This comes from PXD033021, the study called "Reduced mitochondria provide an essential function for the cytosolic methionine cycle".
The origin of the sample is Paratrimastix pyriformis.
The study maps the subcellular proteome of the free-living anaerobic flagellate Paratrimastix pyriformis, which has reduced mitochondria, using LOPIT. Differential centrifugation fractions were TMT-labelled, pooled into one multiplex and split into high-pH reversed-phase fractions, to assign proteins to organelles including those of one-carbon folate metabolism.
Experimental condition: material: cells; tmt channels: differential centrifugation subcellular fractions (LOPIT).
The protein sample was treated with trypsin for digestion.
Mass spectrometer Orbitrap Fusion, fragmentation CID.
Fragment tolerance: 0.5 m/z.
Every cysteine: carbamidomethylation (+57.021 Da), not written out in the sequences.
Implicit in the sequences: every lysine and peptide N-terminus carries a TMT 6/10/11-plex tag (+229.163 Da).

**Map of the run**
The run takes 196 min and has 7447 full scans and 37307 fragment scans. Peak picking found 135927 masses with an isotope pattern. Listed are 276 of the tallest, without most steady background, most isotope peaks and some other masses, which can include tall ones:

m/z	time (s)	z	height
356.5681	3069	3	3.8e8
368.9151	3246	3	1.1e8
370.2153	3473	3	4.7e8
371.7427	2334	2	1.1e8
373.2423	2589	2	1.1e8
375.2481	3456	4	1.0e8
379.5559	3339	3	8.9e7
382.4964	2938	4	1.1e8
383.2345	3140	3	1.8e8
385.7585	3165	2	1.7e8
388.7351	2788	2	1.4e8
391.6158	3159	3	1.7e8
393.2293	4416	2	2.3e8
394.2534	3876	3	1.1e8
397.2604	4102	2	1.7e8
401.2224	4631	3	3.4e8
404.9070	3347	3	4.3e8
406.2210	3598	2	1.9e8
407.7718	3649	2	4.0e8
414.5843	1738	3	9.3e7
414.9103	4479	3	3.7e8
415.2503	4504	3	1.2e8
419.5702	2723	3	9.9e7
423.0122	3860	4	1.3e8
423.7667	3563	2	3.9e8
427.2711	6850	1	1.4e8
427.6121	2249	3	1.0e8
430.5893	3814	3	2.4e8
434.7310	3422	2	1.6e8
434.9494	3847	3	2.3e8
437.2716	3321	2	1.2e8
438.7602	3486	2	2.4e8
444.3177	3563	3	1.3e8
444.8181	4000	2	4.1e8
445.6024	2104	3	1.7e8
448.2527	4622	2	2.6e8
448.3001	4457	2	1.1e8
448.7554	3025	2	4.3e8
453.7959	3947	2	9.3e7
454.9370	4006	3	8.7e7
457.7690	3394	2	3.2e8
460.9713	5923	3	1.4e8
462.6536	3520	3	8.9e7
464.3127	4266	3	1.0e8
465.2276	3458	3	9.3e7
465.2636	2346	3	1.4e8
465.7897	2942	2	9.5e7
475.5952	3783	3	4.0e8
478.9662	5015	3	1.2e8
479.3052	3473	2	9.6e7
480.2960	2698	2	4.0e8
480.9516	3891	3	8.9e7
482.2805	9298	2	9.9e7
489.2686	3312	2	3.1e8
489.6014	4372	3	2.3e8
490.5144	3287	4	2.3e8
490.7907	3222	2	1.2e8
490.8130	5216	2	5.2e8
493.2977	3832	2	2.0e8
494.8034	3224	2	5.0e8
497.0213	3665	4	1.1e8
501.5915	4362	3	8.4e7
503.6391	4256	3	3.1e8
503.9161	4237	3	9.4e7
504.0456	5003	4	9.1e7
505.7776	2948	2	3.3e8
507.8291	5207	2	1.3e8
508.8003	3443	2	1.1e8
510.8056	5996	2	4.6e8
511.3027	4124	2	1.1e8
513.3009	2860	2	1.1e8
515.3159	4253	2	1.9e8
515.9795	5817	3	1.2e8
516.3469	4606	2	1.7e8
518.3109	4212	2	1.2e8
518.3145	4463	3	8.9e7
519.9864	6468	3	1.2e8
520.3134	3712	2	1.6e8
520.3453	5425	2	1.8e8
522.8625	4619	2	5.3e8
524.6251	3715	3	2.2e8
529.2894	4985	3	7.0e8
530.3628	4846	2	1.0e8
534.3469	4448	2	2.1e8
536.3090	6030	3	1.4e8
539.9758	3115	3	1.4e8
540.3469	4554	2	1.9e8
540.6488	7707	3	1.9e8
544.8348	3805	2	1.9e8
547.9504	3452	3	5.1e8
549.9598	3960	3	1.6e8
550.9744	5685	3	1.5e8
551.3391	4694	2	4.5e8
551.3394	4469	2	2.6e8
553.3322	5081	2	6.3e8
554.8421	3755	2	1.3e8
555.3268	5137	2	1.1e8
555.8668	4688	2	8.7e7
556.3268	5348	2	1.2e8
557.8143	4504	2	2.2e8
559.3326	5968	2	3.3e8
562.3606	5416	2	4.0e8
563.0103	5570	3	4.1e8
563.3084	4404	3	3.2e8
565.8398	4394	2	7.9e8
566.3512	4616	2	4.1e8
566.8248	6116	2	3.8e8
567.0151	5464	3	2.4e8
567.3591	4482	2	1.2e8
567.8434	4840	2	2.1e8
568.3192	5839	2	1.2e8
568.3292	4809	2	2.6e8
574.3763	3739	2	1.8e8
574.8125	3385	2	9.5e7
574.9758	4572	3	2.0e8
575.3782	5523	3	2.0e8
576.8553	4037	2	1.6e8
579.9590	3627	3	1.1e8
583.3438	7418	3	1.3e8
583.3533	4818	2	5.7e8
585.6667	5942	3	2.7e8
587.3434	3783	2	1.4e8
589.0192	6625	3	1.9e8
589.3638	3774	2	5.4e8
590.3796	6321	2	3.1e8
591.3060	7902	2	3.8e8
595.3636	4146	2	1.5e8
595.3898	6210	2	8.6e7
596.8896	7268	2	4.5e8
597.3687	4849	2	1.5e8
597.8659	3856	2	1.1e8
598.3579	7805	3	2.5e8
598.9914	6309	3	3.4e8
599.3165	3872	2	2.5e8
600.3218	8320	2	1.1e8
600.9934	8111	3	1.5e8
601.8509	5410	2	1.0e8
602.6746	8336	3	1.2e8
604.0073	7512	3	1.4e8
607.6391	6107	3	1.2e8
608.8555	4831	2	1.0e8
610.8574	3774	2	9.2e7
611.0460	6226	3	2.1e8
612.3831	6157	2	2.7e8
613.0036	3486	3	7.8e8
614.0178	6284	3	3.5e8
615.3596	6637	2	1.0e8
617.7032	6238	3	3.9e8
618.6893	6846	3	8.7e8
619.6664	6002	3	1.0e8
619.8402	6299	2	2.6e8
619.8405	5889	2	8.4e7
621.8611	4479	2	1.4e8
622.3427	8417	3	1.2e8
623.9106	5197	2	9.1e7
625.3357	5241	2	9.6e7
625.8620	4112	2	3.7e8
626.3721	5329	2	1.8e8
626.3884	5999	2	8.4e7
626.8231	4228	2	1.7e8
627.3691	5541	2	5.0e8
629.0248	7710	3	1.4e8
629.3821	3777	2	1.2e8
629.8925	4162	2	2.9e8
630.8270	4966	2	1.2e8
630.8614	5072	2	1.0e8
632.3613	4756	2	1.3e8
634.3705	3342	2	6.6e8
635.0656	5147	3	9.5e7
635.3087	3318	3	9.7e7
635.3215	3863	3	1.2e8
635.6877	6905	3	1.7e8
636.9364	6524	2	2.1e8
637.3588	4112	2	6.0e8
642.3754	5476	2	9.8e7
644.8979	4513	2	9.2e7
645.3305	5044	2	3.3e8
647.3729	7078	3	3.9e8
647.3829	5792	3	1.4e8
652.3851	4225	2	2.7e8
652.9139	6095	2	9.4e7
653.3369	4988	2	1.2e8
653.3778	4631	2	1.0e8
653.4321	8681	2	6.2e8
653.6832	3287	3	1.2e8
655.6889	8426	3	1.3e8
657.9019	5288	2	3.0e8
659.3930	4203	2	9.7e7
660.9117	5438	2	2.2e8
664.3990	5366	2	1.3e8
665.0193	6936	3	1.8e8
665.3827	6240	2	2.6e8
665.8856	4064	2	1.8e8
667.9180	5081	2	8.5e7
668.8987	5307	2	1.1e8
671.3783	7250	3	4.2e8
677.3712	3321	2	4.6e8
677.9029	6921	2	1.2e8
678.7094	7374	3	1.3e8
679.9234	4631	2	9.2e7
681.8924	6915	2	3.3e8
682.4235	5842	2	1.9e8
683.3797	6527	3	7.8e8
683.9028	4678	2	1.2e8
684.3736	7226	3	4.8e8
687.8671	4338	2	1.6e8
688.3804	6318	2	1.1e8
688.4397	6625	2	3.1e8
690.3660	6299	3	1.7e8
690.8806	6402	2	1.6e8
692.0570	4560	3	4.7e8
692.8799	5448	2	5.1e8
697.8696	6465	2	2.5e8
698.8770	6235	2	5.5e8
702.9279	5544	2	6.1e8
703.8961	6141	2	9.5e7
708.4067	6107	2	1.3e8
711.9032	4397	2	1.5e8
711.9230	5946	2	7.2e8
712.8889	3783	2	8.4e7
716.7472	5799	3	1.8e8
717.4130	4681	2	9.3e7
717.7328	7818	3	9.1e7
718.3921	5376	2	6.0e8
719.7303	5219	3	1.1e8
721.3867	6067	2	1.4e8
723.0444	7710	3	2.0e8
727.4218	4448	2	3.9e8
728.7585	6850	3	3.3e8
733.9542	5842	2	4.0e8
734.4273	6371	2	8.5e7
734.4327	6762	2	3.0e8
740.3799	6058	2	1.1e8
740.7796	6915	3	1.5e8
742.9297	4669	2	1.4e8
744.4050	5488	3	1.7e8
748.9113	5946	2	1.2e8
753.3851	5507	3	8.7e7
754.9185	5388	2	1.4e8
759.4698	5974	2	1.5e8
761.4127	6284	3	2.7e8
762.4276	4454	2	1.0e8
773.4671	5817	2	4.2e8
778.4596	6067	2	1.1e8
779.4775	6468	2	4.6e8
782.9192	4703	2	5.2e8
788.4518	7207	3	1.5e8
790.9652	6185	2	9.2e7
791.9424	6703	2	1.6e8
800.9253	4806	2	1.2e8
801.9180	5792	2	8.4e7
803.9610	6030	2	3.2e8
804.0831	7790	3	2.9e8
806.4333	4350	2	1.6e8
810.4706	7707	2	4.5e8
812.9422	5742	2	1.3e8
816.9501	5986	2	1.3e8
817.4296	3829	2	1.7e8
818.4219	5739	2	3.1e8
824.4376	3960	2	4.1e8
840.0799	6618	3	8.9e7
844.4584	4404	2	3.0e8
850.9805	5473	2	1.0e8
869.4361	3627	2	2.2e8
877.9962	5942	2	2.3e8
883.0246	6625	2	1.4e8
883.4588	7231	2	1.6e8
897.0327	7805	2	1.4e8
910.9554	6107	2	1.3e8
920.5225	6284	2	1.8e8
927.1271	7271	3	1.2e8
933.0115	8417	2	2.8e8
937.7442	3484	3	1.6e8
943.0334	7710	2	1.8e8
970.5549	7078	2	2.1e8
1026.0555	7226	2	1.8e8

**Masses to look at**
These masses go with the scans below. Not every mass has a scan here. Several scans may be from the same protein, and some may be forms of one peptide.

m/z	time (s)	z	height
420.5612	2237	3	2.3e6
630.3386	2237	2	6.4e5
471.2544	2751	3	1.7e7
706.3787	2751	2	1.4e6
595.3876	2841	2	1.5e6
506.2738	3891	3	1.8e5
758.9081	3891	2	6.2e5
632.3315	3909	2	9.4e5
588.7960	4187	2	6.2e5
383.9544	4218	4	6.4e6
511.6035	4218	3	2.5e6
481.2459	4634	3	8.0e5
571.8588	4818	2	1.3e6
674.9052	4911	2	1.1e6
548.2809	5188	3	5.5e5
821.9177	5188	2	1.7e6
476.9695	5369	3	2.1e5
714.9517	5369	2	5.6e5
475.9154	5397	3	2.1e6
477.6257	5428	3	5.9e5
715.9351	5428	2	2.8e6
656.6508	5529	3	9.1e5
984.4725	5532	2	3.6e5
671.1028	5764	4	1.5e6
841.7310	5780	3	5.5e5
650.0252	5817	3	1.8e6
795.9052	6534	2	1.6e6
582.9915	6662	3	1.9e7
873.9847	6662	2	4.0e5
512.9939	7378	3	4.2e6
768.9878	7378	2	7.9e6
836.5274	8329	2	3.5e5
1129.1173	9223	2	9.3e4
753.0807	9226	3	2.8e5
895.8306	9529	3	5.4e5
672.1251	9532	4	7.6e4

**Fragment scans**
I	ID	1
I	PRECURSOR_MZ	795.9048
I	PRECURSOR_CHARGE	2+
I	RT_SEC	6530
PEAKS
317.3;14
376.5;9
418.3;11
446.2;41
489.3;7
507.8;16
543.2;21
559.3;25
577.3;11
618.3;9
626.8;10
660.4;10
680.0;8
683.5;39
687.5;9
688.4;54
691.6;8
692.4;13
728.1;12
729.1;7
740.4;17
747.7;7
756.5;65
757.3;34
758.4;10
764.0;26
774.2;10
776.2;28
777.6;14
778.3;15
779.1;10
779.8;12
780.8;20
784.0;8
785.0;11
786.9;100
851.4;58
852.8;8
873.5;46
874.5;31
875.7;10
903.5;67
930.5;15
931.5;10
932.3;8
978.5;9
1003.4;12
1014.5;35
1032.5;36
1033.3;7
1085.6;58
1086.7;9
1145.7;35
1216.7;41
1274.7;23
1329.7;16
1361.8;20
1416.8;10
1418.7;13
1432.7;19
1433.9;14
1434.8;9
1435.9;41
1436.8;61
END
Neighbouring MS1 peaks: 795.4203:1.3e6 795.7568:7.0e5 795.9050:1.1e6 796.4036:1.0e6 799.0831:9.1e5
Peptide candidates:
* SEIEYYAMLSR: 99%
From: 60S ribosomal protein L30 (PAPYR_9459, A0ABQ8UCE6)
Assignments: precursor-H2O^2+ at 786.9, y7 at 903.5, b7 at 1085.6, b5 at 851.4, b4 at 688.4, b8 at 1216.7, b2 at 446.2, y8 at 1032.5, y9 at 1145.7, b6 at 1014.5, b3 at 559.3, y10 at 1274.7, y6 at 740.4, b9 at 1329.7, b1 at 317.3, y5 at 577.3, a2 at 418.3, b10 at 1416.8, a4 at 660.4, b7 isotope at 1086.7, y4-NH3 at 489.3, y8 isotope at 1033.3

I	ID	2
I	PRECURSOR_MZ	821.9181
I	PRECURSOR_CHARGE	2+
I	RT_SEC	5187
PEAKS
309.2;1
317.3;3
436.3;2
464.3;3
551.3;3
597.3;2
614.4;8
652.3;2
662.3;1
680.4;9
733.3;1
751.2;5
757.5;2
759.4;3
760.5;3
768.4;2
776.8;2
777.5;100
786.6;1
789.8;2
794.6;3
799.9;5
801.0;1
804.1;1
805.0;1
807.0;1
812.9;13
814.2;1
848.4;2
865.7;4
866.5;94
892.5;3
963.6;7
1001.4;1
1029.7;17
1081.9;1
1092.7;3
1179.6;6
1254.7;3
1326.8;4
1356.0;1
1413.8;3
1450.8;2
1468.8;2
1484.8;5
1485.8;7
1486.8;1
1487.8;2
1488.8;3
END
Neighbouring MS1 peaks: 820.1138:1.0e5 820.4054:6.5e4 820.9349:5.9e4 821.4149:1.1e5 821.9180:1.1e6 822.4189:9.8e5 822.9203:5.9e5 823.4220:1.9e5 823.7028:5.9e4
Peptide candidates:
* SFSEADYPQTLR: 99%
From: FAS-associated factor 2 (PAPYR_3303, A0ABQ8UQT1)
Assignments: y6 at 777.5, b6 at 866.5, b7 at 1029.7, precursor-H2O^2+ at 812.9, b4 at 680.4, y5 at 614.4, y8 at 963.6, y10 at 1179.6, b5 at 751.2, y11 at 1326.8, y6-NH3 at 760.5, y9 at 1092.7, b2 at 464.3, y7 at 892.5, b1 at 317.3, b3 at 551.3, y6-H2O at 759.4, b9 at 1254.7, y5-NH3 at 597.3, b11 at 1468.8, b11-H2O at 1450.8

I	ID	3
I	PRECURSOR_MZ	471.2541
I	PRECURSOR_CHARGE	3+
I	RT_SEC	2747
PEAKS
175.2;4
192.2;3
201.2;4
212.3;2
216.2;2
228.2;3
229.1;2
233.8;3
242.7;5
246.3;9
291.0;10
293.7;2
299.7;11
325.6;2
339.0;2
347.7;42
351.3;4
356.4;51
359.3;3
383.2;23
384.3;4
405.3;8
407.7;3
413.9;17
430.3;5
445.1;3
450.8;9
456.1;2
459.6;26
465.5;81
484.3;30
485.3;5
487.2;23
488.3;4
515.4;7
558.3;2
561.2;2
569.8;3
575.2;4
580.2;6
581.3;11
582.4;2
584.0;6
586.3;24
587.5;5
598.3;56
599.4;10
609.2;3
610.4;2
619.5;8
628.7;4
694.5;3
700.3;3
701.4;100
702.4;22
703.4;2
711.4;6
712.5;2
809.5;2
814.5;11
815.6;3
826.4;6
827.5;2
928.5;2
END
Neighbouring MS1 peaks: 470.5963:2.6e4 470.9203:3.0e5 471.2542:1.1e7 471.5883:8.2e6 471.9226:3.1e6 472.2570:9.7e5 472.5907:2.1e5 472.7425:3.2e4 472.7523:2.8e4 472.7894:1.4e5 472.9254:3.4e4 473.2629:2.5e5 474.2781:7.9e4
Peptide candidates:
* EAGVDINTHAR: 99%
From: cysteine--tRNA ligase (PAPYR_3991, A0ABQ8UL42)
Assignments: b5 at 701.4, precursor-H2O^3+ at 465.5, y5 at 598.3, y6^2+ at 356.4, y4 at 484.3, b4 at 586.3, b3 at 487.2, y3 at 383.2, b5 isotope at 702.4, y7^2+ at 413.9, b6 at 814.5, y5-NH3 at 581.3, y5^2+ at 299.7, y5 isotope at 599.4, y2 at 246.3, b10^2+ at 619.5, b8^2+ at 515.4, y6 at 711.4, b9^2+ at 584.0, y7 at 826.4, b4 isotope at 587.5, y4^2+ at 242.7, y4 isotope at 485.3, b2 at 430.3, y3 isotope at 384.3, b3 isotope at 488.3, y1 at 175.2, b5^2+ at 351.3, b6 isotope at 815.6, y2-H2O at 228.2, b1 at 359.3, b7 at 928.5, y7-NH3 at 809.5, y7 isotope at 827.5, y6 isotope at 712.5, y5-NH3 isotope at 582.4

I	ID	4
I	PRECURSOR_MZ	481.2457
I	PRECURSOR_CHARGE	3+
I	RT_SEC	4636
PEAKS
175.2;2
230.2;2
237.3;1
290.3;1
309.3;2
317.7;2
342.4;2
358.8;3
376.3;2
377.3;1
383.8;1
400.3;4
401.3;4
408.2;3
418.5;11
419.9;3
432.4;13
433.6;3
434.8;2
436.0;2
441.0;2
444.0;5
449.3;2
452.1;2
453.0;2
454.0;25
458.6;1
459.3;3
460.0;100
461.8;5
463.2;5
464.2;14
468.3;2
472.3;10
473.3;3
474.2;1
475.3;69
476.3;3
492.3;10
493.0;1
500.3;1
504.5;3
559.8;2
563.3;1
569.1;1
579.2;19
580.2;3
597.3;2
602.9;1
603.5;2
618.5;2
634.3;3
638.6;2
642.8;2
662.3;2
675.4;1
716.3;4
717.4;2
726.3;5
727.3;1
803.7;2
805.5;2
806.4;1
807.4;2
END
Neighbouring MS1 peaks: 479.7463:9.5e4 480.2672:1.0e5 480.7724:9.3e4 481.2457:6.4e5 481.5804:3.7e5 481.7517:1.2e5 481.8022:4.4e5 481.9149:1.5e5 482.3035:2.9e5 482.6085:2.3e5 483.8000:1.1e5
Peptide candidates:
* YWM[+15.9949]HSGFLR: 90%
From: cysteine--tRNA ligase (PAPYR_3991, A0ABQ8UL42)
Assignments: precursor-H2O^3+ at 475.3, b2 or y5 at 579.2, y7^2+ or b4^2+ at 432.4, y4 at 492.3, b3 at 726.3, y6 at 716.3, y6^2+ at 358.8, b8^2+ at 634.3, y1 at 175.2, y6 isotope at 717.4, b3 isotope at 727.3

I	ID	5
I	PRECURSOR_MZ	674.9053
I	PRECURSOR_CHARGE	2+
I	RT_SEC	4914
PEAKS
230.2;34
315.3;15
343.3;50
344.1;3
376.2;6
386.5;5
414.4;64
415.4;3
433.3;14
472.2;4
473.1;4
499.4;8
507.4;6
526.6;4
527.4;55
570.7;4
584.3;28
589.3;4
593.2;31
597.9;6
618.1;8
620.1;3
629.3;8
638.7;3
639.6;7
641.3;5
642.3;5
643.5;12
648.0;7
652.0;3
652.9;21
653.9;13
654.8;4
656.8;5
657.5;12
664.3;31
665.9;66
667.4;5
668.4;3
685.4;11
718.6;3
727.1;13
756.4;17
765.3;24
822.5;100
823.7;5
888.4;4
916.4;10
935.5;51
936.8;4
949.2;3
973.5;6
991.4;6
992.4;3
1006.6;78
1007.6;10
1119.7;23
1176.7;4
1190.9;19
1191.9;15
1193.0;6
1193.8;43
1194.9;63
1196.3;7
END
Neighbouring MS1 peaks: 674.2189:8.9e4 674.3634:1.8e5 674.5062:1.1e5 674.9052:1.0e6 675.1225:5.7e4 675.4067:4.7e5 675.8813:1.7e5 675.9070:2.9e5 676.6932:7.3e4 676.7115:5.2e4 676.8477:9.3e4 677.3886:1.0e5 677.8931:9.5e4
Peptide candidates:
* LALGTACGK: 99%
From: 60S ribosomal protein L30 (PAPYR_9459, A0ABQ8UCE6)
Assignments: y6 at 822.5, y8 at 1006.6, precursor-H2O^2+ at 665.9, b2 at 414.4, b3 at 527.4, y7 at 935.5, b1 at 343.3, y3 at 593.2, y4 at 664.3, b4 at 584.3, y5 at 765.3, b6 at 756.4, a1 at 315.3, y2 at 433.3, a5 at 657.5, b5 at 685.4, b7 at 916.4, y8 isotope at 1007.6, a3 at 499.4, y1 at 376.2, b8 at 973.5, b5-H2O at 667.4, a2 at 386.5, b2 isotope at 415.4

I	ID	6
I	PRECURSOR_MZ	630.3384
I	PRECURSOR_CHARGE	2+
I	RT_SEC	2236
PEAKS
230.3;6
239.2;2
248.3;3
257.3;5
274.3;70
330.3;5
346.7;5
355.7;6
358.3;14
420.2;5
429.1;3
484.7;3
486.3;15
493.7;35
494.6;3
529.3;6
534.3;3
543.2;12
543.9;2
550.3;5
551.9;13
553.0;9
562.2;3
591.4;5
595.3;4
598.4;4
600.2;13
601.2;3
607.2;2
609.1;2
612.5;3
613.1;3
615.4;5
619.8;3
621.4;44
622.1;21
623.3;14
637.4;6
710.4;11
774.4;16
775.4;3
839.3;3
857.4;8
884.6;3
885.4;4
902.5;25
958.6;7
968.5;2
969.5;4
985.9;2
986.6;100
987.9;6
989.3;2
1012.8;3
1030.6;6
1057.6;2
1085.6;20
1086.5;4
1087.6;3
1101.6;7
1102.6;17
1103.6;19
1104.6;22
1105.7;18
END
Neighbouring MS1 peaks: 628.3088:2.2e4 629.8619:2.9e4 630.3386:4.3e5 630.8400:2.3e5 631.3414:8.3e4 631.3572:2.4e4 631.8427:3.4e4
Peptide candidates:
* QQHSFEVR: 99%
From: Autophagy-related protein (PAPYR_13373, A0ABQ8U571)
Assignments: b6 at 986.6, y2 at 274.3, precursor-H2O^2+ at 621.4, b6^2+ at 493.7, y7 at 902.5, b7 at 1085.6, y6 at 774.4, b2 at 486.3, b1 at 358.3, b7^2+ at 543.2, b4 at 710.4, y5 at 637.4, y4 at 550.3, a1 at 330.3, y2-NH3 at 257.3, y7-NH3 at 885.4, b7 isotope at 1086.5, a3 at 595.3, b6-NH3 at 969.5, y6 isotope at 775.4, y7-H2O at 884.6, b6-H2O at 968.5, a7 at 1057.6

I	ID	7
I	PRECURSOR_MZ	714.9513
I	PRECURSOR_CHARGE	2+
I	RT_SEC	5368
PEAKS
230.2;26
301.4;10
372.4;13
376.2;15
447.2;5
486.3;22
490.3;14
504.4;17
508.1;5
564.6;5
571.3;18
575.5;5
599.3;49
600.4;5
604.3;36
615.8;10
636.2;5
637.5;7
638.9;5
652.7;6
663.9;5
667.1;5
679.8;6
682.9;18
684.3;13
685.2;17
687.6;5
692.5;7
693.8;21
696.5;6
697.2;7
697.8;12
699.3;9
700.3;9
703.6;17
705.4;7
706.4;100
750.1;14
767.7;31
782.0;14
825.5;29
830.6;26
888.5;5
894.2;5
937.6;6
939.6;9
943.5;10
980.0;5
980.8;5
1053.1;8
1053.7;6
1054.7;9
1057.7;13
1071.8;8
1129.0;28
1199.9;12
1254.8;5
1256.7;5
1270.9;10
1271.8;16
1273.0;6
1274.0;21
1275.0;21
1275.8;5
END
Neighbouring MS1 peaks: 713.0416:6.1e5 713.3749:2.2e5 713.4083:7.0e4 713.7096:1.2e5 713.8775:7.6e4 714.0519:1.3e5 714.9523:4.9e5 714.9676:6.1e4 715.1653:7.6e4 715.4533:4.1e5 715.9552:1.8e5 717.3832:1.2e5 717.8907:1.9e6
Peptide candidates:
* AANLLINNK: 99%
From: Cyclin-dependent kinase C-2 (PAPYR_6064, A0ABQ8UG52)
Assignments: precursor-H2O^2+ at 706.4, b4 at 599.3, y3 at 604.3, b6 at 825.5, y5 at 830.6, b3 at 486.3, y1 at 376.2, y2 at 490.3, b2 at 372.4, y7 at 1057.7, y6 at 943.5, b1 at 301.4, b7 at 939.6, b8 at 1053.7, b4 isotope at 600.4

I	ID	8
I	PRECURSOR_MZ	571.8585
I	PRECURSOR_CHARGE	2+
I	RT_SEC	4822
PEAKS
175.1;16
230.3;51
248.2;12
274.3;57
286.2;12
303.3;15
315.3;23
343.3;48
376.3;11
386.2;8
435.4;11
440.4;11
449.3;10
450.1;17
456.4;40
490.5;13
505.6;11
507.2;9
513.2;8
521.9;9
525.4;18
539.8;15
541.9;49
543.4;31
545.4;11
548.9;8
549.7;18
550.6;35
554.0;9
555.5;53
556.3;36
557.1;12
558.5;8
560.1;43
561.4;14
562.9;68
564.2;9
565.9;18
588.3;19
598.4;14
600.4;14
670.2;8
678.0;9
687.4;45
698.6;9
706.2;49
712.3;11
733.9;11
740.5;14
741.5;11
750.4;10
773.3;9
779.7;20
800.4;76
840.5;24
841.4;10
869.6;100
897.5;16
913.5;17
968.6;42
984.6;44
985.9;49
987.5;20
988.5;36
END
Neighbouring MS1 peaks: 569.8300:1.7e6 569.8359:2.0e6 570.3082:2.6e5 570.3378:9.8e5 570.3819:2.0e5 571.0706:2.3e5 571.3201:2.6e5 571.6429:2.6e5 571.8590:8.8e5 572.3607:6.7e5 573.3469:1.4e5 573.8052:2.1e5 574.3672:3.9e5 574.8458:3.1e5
Peptide candidates:
* LLSPTVGAR: 95%
From: Peptidyl-Asp metallopeptidase (PAPYR_9200, A0ABQ8U8Y9)
Assignments: y8 at 800.4, precursor-H2O^2+ at 562.9, b1 at 343.3, y7 at 687.4, b8 at 968.6, b2 at 456.4, b3 at 543.4, b6 at 840.5, a1 at 315.3, b3-H2O at 525.4, b7 at 897.5, y1 at 175.1, y3 at 303.3, y6 at 600.4, b6 isotope at 841.4

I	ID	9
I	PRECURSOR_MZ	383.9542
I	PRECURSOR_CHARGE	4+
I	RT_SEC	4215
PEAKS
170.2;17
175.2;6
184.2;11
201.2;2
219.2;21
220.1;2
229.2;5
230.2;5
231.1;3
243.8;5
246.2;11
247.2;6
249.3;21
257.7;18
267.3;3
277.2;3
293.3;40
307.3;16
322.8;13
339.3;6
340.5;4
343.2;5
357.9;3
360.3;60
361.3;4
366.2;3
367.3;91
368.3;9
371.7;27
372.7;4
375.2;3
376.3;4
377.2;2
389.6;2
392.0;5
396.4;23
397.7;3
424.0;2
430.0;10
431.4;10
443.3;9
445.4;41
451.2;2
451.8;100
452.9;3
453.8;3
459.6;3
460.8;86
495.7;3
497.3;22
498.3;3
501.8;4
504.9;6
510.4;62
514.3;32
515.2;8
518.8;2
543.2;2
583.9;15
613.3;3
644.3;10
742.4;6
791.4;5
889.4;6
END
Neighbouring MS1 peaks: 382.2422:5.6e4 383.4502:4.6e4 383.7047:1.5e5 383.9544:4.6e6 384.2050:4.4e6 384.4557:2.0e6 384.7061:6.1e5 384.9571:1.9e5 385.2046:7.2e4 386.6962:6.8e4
Peptide candidates:
* HFVEFFHNAR: 99%
From: cysteine--tRNA ligase (PAPYR_3991, A0ABQ8UL42)
Assignments: y7-H2O^2+ at 451.8, b1 at 367.3, y7^2+ at 460.8, y8^2+ at 510.4, y3 at 360.3, b5^2+ at 445.4, b2 at 514.3, b4^2+ at 371.7, y6^2+ at 396.4, y4 at 497.3, y4^2+ at 249.3, b2^2+ at 257.7, b3^2+ at 307.3, y9^2+ at 583.9, y5^2+ at 322.8, b1^2+ at 184.2, y2 at 246.2, b8^3+ at 430.0, y5 or b8^2+ at 644.3, b1 isotope at 368.3, b2 isotope at 515.2, a1 at 339.3, y1 at 175.2, b4 at 742.4, b5 at 889.4, y3-NH3 at 343.2, y6 at 791.4, y3 isotope at 361.3, b3 at 613.3, y4 isotope at 498.3, b6^2+ at 518.8

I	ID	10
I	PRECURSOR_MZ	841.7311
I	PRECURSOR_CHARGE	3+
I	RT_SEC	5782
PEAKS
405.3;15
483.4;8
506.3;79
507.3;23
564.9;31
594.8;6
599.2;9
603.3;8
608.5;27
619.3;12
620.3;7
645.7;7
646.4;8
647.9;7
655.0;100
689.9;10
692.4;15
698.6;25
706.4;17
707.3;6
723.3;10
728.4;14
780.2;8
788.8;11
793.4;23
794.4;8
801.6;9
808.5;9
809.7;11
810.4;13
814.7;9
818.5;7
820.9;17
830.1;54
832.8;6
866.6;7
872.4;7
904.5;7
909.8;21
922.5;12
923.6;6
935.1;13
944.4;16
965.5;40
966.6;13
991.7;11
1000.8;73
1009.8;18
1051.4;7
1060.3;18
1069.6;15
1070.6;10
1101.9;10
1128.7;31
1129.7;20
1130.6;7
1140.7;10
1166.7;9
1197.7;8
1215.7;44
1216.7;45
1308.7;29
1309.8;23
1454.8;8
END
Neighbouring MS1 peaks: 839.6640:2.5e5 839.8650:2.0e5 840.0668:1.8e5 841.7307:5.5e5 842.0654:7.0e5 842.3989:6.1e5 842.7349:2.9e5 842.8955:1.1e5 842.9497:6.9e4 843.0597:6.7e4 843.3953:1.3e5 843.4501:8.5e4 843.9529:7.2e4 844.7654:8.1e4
Peptide candidates:
* YNDTLEYSPAAM[+15.9949]ESSITTER: 99%
From: cysteine--tRNA ligase (PAPYR_3991, A0ABQ8UL42)
Assignments: y12^2+ at 655.0, y4 at 506.3, b16-H2O^2+ at 1000.8, b8 at 1215.7, b6 at 965.5, b7 at 1128.7, b7^2+ at 564.9, y12 at 1308.7, y13^2+ at 698.6, y12 isotope at 1309.8, y7 at 793.4, b14^2+ at 909.8, b7 isotope at 1129.7, b16^2+ at 1009.8, b17^2+ at 1060.3, y6 at 706.4, y3 at 405.3, y9 at 1069.6, b10^2+ at 692.4, b6 isotope at 966.6, y5 at 619.3, y8 at 922.5, b4 at 723.3, y10 at 1140.7, y9 isotope at 1070.6, a5 at 808.5, b12^2+ at 801.6, b8-H2O at 1197.7, y7 isotope at 794.4, b11 at 1454.8, y14^2+ at 780.2, y8-H2O at 904.5, b5-H2O at 818.5, y6 isotope at 707.3, y8 isotope at 923.6

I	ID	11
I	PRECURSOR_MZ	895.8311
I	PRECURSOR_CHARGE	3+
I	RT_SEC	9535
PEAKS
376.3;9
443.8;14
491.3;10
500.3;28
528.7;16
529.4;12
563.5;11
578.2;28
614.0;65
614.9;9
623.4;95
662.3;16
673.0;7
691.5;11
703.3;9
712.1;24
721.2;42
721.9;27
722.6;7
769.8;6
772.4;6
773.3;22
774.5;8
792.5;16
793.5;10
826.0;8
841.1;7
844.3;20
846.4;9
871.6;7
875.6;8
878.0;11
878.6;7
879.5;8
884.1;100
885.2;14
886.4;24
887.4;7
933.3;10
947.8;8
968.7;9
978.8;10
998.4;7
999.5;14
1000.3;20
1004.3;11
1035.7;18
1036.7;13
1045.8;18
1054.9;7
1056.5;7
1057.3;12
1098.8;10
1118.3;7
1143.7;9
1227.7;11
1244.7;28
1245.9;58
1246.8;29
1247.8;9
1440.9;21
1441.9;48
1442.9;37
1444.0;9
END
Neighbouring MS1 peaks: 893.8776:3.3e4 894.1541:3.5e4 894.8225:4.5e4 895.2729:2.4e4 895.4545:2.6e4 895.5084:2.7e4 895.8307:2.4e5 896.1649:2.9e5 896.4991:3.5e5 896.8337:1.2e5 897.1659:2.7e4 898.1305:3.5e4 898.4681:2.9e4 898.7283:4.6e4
Peptide candidates:
* ADDEILLGSTPVPIGWTISDK: 99%
From: Peptidyl-Asp metallopeptidase (PAPYR_9200, A0ABQ8U8Y9)
Assignments: b10-H2O^2+ at 614.0, y9 at 1245.9, y11 at 1441.9, b12^2+ at 721.2, y11 isotope at 1442.9, y9 isotope at 1246.8, y3 at 578.2, b10 at 1244.7, b12-H2O^2+ at 712.1, b6 at 886.4, b5 at 773.3, b12 at 1440.9, y14^2+ at 844.3, y7 at 1035.7, b18-H2O^2+ at 1045.8, y5 at 792.5, b7 at 999.5, y7 isotope at 1036.7, y9-H2O at 1227.7, y4 at 691.5, y6 at 978.8, y5 isotope at 793.5, y2 at 491.3, y1 at 376.3, b9 at 1143.7, b5 isotope at 774.5, b14^2+ at 826.0, b16^2+ at 947.8, b17^2+ at 998.4, b6 isotope at 887.4, b8 at 1056.5, y10^2+ at 673.0, b18^2+ at 1054.9, b13^2+ at 769.8, y12^2+ at 772.4

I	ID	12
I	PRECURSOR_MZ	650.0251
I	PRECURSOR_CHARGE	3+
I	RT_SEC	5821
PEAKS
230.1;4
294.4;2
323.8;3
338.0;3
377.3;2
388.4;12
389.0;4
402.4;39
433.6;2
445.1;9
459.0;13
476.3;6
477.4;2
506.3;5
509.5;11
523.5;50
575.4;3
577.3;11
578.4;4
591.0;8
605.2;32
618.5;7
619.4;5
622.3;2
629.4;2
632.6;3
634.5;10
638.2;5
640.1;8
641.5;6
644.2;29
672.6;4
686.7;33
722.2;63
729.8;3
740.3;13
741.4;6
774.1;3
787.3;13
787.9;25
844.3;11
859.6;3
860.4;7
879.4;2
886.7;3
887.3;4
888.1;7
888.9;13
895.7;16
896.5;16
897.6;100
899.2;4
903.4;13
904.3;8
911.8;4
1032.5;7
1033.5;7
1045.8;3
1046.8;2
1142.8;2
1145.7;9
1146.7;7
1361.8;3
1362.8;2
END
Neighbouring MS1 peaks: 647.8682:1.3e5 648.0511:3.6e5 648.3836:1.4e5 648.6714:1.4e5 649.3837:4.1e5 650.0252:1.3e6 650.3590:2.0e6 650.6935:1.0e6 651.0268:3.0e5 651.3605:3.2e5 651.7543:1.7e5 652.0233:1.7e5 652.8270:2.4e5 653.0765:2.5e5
Compared with scan 1, the neutral mass is about 357.26 Da heavier. Shared peaks include scan 1's y5, y6, y7, y8 and y9. Moved by the same mass: scan 1's b4 to 1045.8 (b5 here).
Peptide candidates:
* KSEIEYYAMLSR: 99%
From: 60S ribosomal protein L30 (PAPYR_9459, A0ABQ8UCE6)
Assignments: b8^2+ at 722.2, b5^2+ at 523.5, b3^2+ at 402.4, b7^2+ at 686.7, b6^2+ at 605.2, precursor-H2O^3+ at 644.2, y7 at 903.4, b9^2+ at 787.3, y6 at 740.3, b4^2+ at 459.0, y5 at 577.3, b10^2+ at 844.3, y9 at 1145.7, y7 isotope at 904.3, y8 at 1032.5, y9 isotope at 1146.7, y6 isotope at 741.4, y4 at 506.3, y5 isotope at 578.4, b2^2+ at 338.0, y11 at 1361.8, b5 at 1045.8, y11 isotope at 1362.8, b1^2+ at 294.4, b5 isotope at 1046.8

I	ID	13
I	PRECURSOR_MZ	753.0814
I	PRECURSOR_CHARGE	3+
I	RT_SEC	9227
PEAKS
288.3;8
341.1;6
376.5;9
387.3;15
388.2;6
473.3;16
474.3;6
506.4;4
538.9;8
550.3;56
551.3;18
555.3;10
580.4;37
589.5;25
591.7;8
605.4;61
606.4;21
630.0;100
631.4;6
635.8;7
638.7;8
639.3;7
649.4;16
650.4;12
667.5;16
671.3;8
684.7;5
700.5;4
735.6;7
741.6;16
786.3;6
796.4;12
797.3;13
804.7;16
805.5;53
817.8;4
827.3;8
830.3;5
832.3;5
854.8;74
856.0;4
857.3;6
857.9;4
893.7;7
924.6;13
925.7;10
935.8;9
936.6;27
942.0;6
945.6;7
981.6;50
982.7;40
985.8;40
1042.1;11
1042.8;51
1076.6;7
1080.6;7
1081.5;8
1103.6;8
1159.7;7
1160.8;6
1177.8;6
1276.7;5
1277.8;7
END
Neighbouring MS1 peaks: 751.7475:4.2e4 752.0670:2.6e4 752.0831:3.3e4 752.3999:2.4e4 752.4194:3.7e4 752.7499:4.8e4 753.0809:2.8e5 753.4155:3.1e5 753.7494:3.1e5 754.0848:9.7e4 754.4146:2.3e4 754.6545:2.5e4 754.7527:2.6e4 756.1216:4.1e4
Peptide candidates:
* YLVPQDMTVGQFVYVIR: 99%
From: Autophagy-related protein (PAPYR_13373, A0ABQ8U571)
Assignments: b9-H2O^2+ at 630.0, b13^2+ at 854.8, b3 at 605.4, y4 at 550.3, y8 at 981.6, y8 isotope at 982.7, b15^2+ at 985.8, b8-H2O^2+ at 580.4, b8^2+ at 589.5, b3 isotope at 606.4, y4 isotope at 551.3, b6^2+ at 473.3, y5 at 649.4, b10^2+ at 667.5, y3 at 387.3, y7 at 924.6, y6 at 796.4, b16^2+ at 1042.1, y7 isotope at 925.7, b14^2+ at 935.8, b7^2+ at 538.9, y14^2+ at 827.3, y2 at 288.3, b8-H2O at 1159.7, b6 at 945.6, y9 at 1080.6, b7 at 1076.6, y5-H2O at 631.4, b8 at 1177.8, b8-H2O isotope at 1160.8, b9 at 1276.7, b2 at 506.4

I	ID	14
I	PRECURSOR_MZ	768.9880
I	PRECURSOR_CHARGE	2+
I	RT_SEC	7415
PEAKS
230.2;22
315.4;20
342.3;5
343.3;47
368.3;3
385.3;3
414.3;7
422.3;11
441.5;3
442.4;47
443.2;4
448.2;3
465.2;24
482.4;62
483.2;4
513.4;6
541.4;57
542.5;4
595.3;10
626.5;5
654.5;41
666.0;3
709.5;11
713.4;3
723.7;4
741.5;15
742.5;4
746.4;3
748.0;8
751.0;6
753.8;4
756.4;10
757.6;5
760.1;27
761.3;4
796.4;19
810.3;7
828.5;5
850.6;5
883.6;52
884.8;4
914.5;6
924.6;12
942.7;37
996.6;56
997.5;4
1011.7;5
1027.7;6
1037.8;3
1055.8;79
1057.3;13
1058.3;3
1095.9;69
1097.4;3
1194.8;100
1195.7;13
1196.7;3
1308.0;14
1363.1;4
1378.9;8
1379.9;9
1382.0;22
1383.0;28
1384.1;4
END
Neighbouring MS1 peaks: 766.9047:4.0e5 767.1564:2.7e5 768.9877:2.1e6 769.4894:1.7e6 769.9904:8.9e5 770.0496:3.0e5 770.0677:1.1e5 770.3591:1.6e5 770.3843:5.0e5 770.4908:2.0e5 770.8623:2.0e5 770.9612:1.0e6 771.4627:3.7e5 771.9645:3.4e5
Peptide candidates:
* IVVISSNIPPLR: 99%
From: 60S ribosomal protein L30 (PAPYR_9459, A0ABQ8UCE6)
Assignments: y11 at 1194.8, b8 at 1055.8, y10 at 1095.9, y4 at 482.4, b3 at 541.4, y9 at 996.6, y8 at 883.6, b1 at 343.3, b2 at 442.4, b4 at 654.5, b7 at 942.7, precursor-H2O^2+ at 760.1, y4-NH3 at 465.2, a1 at 315.4, y7 at 796.4, b5 at 741.5, y11 isotope at 1195.7, b7-H2O at 924.6, y6 at 709.5, y5 at 595.3, a2 at 414.3, a3 at 513.4, a8 at 1027.7, a7 at 914.5, b6 at 828.5, a4 at 626.5, y4 isotope at 483.2, b5-H2O at 723.7, b2 isotope at 443.2, y9 isotope at 997.5, b5 isotope at 742.5, b3 isotope at 542.5, b8-H2O at 1037.8, y3-NH3 at 368.3, y3 at 385.3

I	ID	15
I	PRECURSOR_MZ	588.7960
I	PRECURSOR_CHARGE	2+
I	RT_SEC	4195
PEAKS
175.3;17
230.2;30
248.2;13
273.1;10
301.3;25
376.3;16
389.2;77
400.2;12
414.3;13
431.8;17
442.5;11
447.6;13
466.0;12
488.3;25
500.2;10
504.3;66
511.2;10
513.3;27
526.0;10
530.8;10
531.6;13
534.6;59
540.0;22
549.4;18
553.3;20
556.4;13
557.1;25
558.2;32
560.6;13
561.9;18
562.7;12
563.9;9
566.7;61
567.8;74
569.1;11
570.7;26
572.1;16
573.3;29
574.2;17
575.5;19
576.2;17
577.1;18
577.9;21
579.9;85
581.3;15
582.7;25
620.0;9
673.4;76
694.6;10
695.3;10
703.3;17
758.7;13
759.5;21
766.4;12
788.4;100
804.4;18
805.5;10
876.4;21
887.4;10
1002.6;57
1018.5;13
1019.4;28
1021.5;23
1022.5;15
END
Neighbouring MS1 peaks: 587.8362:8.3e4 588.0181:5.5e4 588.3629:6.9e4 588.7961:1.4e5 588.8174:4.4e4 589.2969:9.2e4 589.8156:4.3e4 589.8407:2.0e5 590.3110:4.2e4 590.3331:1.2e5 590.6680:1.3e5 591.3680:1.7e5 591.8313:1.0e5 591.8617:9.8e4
Peptide candidates:
* AAWDDVDR: 99%
From: Peptidyl-Asp metallopeptidase (PAPYR_9200, A0ABQ8U8Y9)
Assignments: b5 at 788.4, precursor-H2O^2+ at 579.9, y3 at 389.2, b4 at 673.4, y4 at 504.3, b7 at 1002.6, b3 at 558.2, b1 at 301.3, y7 at 876.4, y1 at 175.3, b6 at 887.4, y2-NH3 or a1 at 273.1

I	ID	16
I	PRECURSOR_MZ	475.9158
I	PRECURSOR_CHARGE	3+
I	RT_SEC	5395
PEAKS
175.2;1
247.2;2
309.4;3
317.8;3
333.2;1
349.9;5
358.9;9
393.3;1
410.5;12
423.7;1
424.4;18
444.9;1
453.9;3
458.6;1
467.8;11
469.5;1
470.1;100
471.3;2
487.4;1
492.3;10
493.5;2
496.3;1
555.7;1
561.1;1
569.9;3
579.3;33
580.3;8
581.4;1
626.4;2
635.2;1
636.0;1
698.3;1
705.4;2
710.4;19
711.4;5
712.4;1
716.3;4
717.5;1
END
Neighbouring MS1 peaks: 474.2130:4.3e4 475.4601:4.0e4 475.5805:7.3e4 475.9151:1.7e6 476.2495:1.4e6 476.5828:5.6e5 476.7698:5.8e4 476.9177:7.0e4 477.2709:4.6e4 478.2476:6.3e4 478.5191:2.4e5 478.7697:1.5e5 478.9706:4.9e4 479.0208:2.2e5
Relative to scan 4, this peptide measures about 15.99 Da lighter. Shared peaks include scan 4's y4, y6 and y6^2+. Moved by the same mass, divided by the ion's charge: that scan's b3 to 710.4, b8^2+ to 626.4.
Peptide candidates:
* YWMHSGFLR: 99%
From: cysteine--tRNA ligase (PAPYR_3991, A0ABQ8UL42)
Assignments: precursor-H2O^3+ at 470.1, y5 or b2 at 579.3, b3 at 710.4, y7^2+ or b4^2+ at 424.4, b5^2+ at 467.8, y4 at 492.3, y6^2+ at 358.9, y6-H2O^2+ at 349.9, b3 isotope at 711.4, y6 at 716.3, b7^2+ at 569.9, b8^2+ at 626.4, y6 isotope at 717.5

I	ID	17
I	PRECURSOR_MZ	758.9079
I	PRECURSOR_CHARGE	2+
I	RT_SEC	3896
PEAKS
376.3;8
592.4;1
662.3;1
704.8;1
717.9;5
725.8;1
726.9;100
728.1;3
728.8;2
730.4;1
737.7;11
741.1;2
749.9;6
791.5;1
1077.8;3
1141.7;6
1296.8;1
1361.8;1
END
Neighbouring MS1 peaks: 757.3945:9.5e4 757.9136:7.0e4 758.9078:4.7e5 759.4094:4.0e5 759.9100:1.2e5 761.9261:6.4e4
Peptide candidates:
* TM[+15.9949]FTAQTDK: 90%
From: cysteine--tRNA ligase (PAPYR_3991, A0ABQ8UL42)
Assignments: y1 at 376.3, b8 at 1141.7, precursor-H2O^2+ at 749.9, y3 at 592.4

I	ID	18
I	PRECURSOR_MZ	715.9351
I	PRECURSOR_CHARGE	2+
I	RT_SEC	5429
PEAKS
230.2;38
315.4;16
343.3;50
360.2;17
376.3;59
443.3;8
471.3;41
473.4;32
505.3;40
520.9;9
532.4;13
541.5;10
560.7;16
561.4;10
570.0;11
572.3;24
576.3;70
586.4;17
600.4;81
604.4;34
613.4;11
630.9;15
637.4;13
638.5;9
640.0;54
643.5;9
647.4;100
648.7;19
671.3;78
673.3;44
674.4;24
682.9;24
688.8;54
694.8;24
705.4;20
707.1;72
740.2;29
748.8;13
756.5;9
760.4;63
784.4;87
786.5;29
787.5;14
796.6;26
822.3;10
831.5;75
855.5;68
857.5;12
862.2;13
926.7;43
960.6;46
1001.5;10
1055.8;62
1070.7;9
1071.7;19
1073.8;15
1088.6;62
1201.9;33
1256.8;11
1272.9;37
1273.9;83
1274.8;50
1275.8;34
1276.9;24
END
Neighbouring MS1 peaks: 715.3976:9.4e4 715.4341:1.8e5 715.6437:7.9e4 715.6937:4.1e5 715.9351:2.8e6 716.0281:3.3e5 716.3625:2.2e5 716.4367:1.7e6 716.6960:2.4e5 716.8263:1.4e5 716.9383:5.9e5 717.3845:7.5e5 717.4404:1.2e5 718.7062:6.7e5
Peptide candidates:
* LQEALAAEK: 99%
From: IQ calmodulin-binding motif protein (PAPYR_1826, A0ABQ8URD3)
Assignments: y4 at 647.4, b5 at 784.4, b3 at 600.4, b4 at 671.3, y6 at 831.5, precursor-H2O^2+ at 707.1, y3 at 576.3, b6 at 855.5, y5 at 760.4, b8 at 1055.8, y8 at 1088.6, y1 at 376.3, b1 at 343.3, y7 at 960.6, b7 at 926.7, b2 at 471.3, y2 at 505.3, a3 at 572.3, a1 or y4-H2O^2+ at 315.4, a5 at 756.5, a2 at 443.3

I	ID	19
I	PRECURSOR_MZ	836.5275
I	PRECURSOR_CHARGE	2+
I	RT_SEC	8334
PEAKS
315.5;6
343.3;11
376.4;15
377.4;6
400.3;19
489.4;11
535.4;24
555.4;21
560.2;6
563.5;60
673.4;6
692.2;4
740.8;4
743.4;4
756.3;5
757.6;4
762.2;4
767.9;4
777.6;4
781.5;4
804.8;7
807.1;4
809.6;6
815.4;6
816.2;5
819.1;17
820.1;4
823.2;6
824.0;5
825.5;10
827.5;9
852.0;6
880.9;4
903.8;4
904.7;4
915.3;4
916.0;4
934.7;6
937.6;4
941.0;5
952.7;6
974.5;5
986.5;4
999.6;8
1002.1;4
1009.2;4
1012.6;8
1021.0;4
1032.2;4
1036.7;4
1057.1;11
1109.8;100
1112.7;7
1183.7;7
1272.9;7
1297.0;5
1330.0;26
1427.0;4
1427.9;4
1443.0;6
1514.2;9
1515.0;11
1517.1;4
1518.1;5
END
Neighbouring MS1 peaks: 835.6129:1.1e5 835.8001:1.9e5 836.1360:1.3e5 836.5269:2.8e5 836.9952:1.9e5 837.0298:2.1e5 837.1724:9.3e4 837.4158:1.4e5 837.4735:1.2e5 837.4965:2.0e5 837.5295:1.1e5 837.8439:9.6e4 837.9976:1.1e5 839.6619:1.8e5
Peptide candidates:
* IGYPPLELALK: 99%
From: Ankyrin 2 (PAPYR_7006, A0ABQ8UE36)
Assignments: y8 at 1109.8, b3 at 563.5, y10 at 1330.0, a3 at 535.4, y8^2+ at 555.4, b2 at 400.3, y1 at 376.4, b1 at 343.3, y2 at 489.4, precursor-H2O^2+ at 827.5, y7 at 1012.6, b7 at 999.6, b9 at 1183.7, y9 at 1272.9, b8 at 1112.7, y4 at 673.4, b10 at 1297.0

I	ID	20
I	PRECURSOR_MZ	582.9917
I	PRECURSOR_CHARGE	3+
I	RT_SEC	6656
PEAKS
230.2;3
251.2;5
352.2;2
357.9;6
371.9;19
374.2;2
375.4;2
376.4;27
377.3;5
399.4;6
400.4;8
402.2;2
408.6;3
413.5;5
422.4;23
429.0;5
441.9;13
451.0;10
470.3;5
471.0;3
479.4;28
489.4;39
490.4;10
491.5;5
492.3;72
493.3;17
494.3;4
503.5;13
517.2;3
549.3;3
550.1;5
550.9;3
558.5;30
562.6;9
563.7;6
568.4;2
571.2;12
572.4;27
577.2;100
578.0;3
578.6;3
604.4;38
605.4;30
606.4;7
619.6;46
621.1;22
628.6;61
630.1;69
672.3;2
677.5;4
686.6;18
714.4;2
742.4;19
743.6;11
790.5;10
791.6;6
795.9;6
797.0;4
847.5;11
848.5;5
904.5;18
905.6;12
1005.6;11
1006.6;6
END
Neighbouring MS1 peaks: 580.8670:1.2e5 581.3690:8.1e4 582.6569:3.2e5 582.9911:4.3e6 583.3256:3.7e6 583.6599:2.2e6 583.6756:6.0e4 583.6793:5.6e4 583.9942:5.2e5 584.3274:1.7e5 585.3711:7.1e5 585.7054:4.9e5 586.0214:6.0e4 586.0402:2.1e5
Peptide candidates:
* FDLHTGGWDLK: 99%
From: cysteine--tRNA ligase (PAPYR_3991, A0ABQ8UL42)
Assignments: precursor-H2O^3+ at 577.2, b2 at 492.3, b9^2+ at 630.1, y9^2+ at 628.6, y9-H2O^2+ at 619.6, y2 at 489.4, y3 at 604.4, b7^2+ at 479.4, y1 at 376.4, b5^2+ at 422.4, b9-H2O^2+ at 621.1, b4^2+ at 371.9, b4 at 742.4, b10^2+ at 686.6, y6 at 904.5, b2 isotope at 493.3, y7^2+ at 503.5, b6-H2O^2+ at 441.9, y6 isotope at 905.6, y5 at 847.5, y7 at 1005.6, b6^2+ at 451.0, y4 at 790.5, y2 isotope at 490.4, y7 isotope at 1006.6, y4 isotope at 791.6, y5 isotope at 848.5, b7-H2O^2+ at 470.3

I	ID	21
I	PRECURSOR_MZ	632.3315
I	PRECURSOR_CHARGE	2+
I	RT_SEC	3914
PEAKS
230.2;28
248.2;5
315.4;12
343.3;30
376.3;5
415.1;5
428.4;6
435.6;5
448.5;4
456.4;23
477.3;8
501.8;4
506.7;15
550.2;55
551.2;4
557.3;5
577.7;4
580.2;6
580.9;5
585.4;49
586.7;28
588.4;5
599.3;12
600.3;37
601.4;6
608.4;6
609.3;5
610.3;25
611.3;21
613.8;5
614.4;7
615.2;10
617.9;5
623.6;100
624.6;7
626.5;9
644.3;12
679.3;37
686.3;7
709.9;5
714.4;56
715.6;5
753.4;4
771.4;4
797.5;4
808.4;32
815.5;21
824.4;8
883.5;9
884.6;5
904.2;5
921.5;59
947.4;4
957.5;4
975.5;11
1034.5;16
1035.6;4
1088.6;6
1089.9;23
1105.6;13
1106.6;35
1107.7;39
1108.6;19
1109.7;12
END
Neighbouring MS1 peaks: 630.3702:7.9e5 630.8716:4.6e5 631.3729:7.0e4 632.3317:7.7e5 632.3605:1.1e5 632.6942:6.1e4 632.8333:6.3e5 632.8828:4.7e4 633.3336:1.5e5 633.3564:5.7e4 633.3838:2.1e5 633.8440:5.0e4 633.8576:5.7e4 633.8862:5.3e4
Peptide candidates:
* LLEETCNR: 99%
From: IQ calmodulin-binding motif protein (PAPYR_1826, A0ABQ8URD3)
Assignments: precursor-H2O^2+ at 623.6, y7 at 921.5, b4 at 714.4, y4 at 550.2, b3 at 585.4, y5 at 679.3, y6 at 808.4, b1 at 343.3, b2 at 456.4, b5 at 815.5, a1 at 315.4, b6 at 975.5, a2 at 428.4, b5-H2O at 797.5, y4 isotope at 551.2, b6-H2O at 957.5

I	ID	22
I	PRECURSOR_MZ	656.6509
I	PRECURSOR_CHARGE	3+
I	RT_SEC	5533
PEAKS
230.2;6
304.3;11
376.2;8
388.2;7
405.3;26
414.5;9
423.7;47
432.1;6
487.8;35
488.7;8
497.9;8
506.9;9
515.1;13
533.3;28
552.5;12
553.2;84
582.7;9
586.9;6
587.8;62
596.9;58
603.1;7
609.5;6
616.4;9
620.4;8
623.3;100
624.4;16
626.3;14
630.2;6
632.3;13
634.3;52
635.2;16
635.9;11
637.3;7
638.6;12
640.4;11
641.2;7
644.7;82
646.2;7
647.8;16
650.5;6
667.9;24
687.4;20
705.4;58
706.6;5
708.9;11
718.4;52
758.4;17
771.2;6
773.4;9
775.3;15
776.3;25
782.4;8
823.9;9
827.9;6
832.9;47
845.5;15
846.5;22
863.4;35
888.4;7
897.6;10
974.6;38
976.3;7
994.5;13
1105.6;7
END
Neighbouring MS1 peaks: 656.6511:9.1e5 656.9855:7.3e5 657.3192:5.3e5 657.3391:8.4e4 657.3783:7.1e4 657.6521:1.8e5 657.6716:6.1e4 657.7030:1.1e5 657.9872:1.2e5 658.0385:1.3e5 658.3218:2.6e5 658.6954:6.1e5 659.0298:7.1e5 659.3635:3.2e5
Peptide candidates:
* IDEMGAQMSAATQTER: 99%
From: IQ calmodulin-binding motif protein (PAPYR_1826, A0ABQ8URD3)
Assignments: b10-H2O^2+ at 623.3, b8^2+ at 553.2, b9-H2O^2+ at 587.8, b9^2+ at 596.9, y6 at 705.4, b4 or b12^2+ at 718.4, y5 at 634.3, b14^2+ at 832.9, b7 at 974.6, y8 at 863.4, b7^2+ at 487.8, y4 at 533.3, y3 at 405.3, y7 at 776.3, b11^2+ at 667.9, b6 at 846.5, y6-H2O at 687.4, y7-H2O or b5-NH3 at 758.4, y5 isotope at 635.2, b5 at 775.3, y8-H2O at 845.5, b10^2+ at 632.3, y9 at 994.5, y2 at 304.3, b15^2+ at 897.6, b14-H2O^2+ at 823.9, y5-H2O at 616.4, b13-H2O^2+ at 773.4, y9^2+ at 497.9, b13^2+ at 782.4, b15-H2O^2+ at 888.4, b8 at 1105.6, y8^2+ at 432.1

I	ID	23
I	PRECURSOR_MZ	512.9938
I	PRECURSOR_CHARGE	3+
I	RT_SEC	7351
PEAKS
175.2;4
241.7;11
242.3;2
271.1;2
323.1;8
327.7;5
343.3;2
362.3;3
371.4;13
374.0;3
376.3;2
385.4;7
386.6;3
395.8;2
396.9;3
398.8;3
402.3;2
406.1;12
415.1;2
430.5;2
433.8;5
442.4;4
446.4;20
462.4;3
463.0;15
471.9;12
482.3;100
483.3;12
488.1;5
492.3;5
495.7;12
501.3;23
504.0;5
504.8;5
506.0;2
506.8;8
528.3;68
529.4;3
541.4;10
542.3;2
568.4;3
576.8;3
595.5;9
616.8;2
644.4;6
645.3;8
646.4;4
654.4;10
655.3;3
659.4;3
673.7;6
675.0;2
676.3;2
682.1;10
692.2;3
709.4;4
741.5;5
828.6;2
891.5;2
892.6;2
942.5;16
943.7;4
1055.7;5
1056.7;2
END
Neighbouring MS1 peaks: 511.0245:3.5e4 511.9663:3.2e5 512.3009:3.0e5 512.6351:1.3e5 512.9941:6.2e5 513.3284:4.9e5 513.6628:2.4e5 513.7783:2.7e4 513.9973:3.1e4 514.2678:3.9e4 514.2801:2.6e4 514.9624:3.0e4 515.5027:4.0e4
Same neutral mass as scan 14, in a different charge state. Shared peaks include that scan's b5, b6, b7, b8, y3, y4, y5 and y6.
Peptide candidates:
* IVVISSNIPPLR: 99%
From: 60S ribosomal protein L30 (PAPYR_9459, A0ABQ8UCE6)
Assignments: y4 at 482.3, b8^2+ at 528.3, b7 at 942.5, b7-H2O^2+ at 463.0, b5^2+ at 371.4, b6-H2O^2+ at 406.1, y4 isotope at 483.3, b7^2+ at 471.9, y4^2+ at 241.7, b3 at 541.4, b11^2+ at 682.1, b4 at 654.4, y5 at 595.5, y3 at 385.4, b8 at 1055.7, b5 at 741.5, b7 isotope at 943.7, y6 at 709.4, y1 at 175.2, b4 isotope at 655.3, y7^2+ at 398.8, b6 at 828.6, b3 isotope at 542.3, b1 at 343.3, b8 isotope at 1056.7

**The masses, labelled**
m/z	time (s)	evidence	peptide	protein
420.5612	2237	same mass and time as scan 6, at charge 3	QQHSFEVR	Autophagy-related protein (A0ABQ8U571)
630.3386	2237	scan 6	QQHSFEVR	Autophagy-related protein (A0ABQ8U571)
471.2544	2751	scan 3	EAGVDINTHAR	cysteine--tRNA ligase (A0ABQ8UL42)
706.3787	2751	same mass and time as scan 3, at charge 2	EAGVDINTHAR	cysteine--tRNA ligase (A0ABQ8UL42)
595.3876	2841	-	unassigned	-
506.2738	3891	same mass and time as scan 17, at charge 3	TM[+15.9949]FTAQTDK	cysteine--tRNA ligase (A0ABQ8UL42)
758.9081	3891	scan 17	TM[+15.9949]FTAQTDK	cysteine--tRNA ligase (A0ABQ8UL42)
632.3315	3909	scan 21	LLEETCNR	IQ calmodulin-binding motif protein (A0ABQ8URD3)
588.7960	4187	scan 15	AAWDDVDR	Peptidyl-Asp metallopeptidase (A0ABQ8U8Y9)
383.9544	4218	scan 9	HFVEFFHNAR	cysteine--tRNA ligase (A0ABQ8UL42)
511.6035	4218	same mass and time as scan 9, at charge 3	HFVEFFHNAR	cysteine--tRNA ligase (A0ABQ8UL42)
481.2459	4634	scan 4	YWM[+15.9949]HSGFLR	cysteine--tRNA ligase (A0ABQ8UL42)
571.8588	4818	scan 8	LLSPTVGAR	Peptidyl-Asp metallopeptidase (A0ABQ8U8Y9)
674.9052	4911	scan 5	LALGTACGK	60S ribosomal protein L30 (A0ABQ8UCE6)
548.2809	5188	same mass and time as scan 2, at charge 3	SFSEADYPQTLR	FAS-associated factor 2 (A0ABQ8UQT1)
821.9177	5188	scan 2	SFSEADYPQTLR	FAS-associated factor 2 (A0ABQ8UQT1)
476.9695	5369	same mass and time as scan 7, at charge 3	AANLLINNK	Cyclin-dependent kinase C-2 (A0ABQ8UG52)
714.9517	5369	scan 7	AANLLINNK	Cyclin-dependent kinase C-2 (A0ABQ8UG52)
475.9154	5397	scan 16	YWMHSGFLR	cysteine--tRNA ligase (A0ABQ8UL42)
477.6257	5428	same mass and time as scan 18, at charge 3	LQEALAAEK	IQ calmodulin-binding motif protein (A0ABQ8URD3)
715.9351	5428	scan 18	LQEALAAEK	IQ calmodulin-binding motif protein (A0ABQ8URD3)
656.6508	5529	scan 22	IDEMGAQMSAATQTER	IQ calmodulin-binding motif protein (A0ABQ8URD3)
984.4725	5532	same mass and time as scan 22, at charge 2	IDEMGAQMSAATQTER	IQ calmodulin-binding motif protein (A0ABQ8URD3)
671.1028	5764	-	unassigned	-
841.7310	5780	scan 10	YNDTLEYSPAAM[+15.9949]ESSITTER	cysteine--tRNA ligase (A0ABQ8UL42)
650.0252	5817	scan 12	KSEIEYYAMLSR	60S ribosomal protein L30 (A0ABQ8UCE6)
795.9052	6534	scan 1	SEIEYYAMLSR	60S ribosomal protein L30 (A0ABQ8UCE6)
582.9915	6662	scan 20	FDLHTGGWDLK	cysteine--tRNA ligase (A0ABQ8UL42)
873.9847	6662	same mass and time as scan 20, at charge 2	FDLHTGGWDLK	cysteine--tRNA ligase (A0ABQ8UL42)
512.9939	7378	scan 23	IVVISSNIPPLR	60S ribosomal protein L30 (A0ABQ8UCE6)
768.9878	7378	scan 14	IVVISSNIPPLR	60S ribosomal protein L30 (A0ABQ8UCE6)
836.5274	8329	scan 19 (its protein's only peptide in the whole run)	IGYPPLELALK	Ankyrin 2 (A0ABQ8UE36) (rests on one peptide)
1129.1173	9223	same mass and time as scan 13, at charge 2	YLVPQDMTVGQFVYVIR	Autophagy-related protein (A0ABQ8U571)
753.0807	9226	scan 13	YLVPQDMTVGQFVYVIR	Autophagy-related protein (A0ABQ8U571)
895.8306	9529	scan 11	ADDEILLGSTPVPIGWTISDK	Peptidyl-Asp metallopeptidase (A0ABQ8U8Y9)
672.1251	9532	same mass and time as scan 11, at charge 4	ADDEILLGSTPVPIGWTISDK	Peptidyl-Asp metallopeptidase (A0ABQ8U8Y9)

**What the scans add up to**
- Scans 1, 5, 12, 14 and 23: 4 peptides of 60S ribosomal protein L30 (PAPYR_9459, A0ABQ8UCE6). These scans cover residues 47-70 and 81-89 of its 111 residues.
- Scans 3, 4, 9, 10, 16, 17 and 20: 6 peptides of cysteine--tRNA ligase (PAPYR_3991, A0ABQ8UL42). These scans cover residues 101-111, 248-258, 281-289, 326-345, 363-372 and 605-613 of its 671 residues.
- Scans 6 and 13: 2 peptides of Autophagy-related protein (PAPYR_13373, A0ABQ8U571). These scans cover residues 10-17 and 52-68 of its 124 residues.
- Scans 8, 11 and 15: 3 peptides of Peptidyl-Asp metallopeptidase (PAPYR_9200, A0ABQ8U8Y9). These scans cover residues 646-654, 1149-1169 and 2099-2106 of its 2382 residues.
- Scans 18, 21 and 22: 3 peptides of IQ calmodulin-binding motif protein (PAPYR_1826, A0ABQ8URD3). These scans cover residues 100-108, 238-253 and 266-273 of its 280 residues.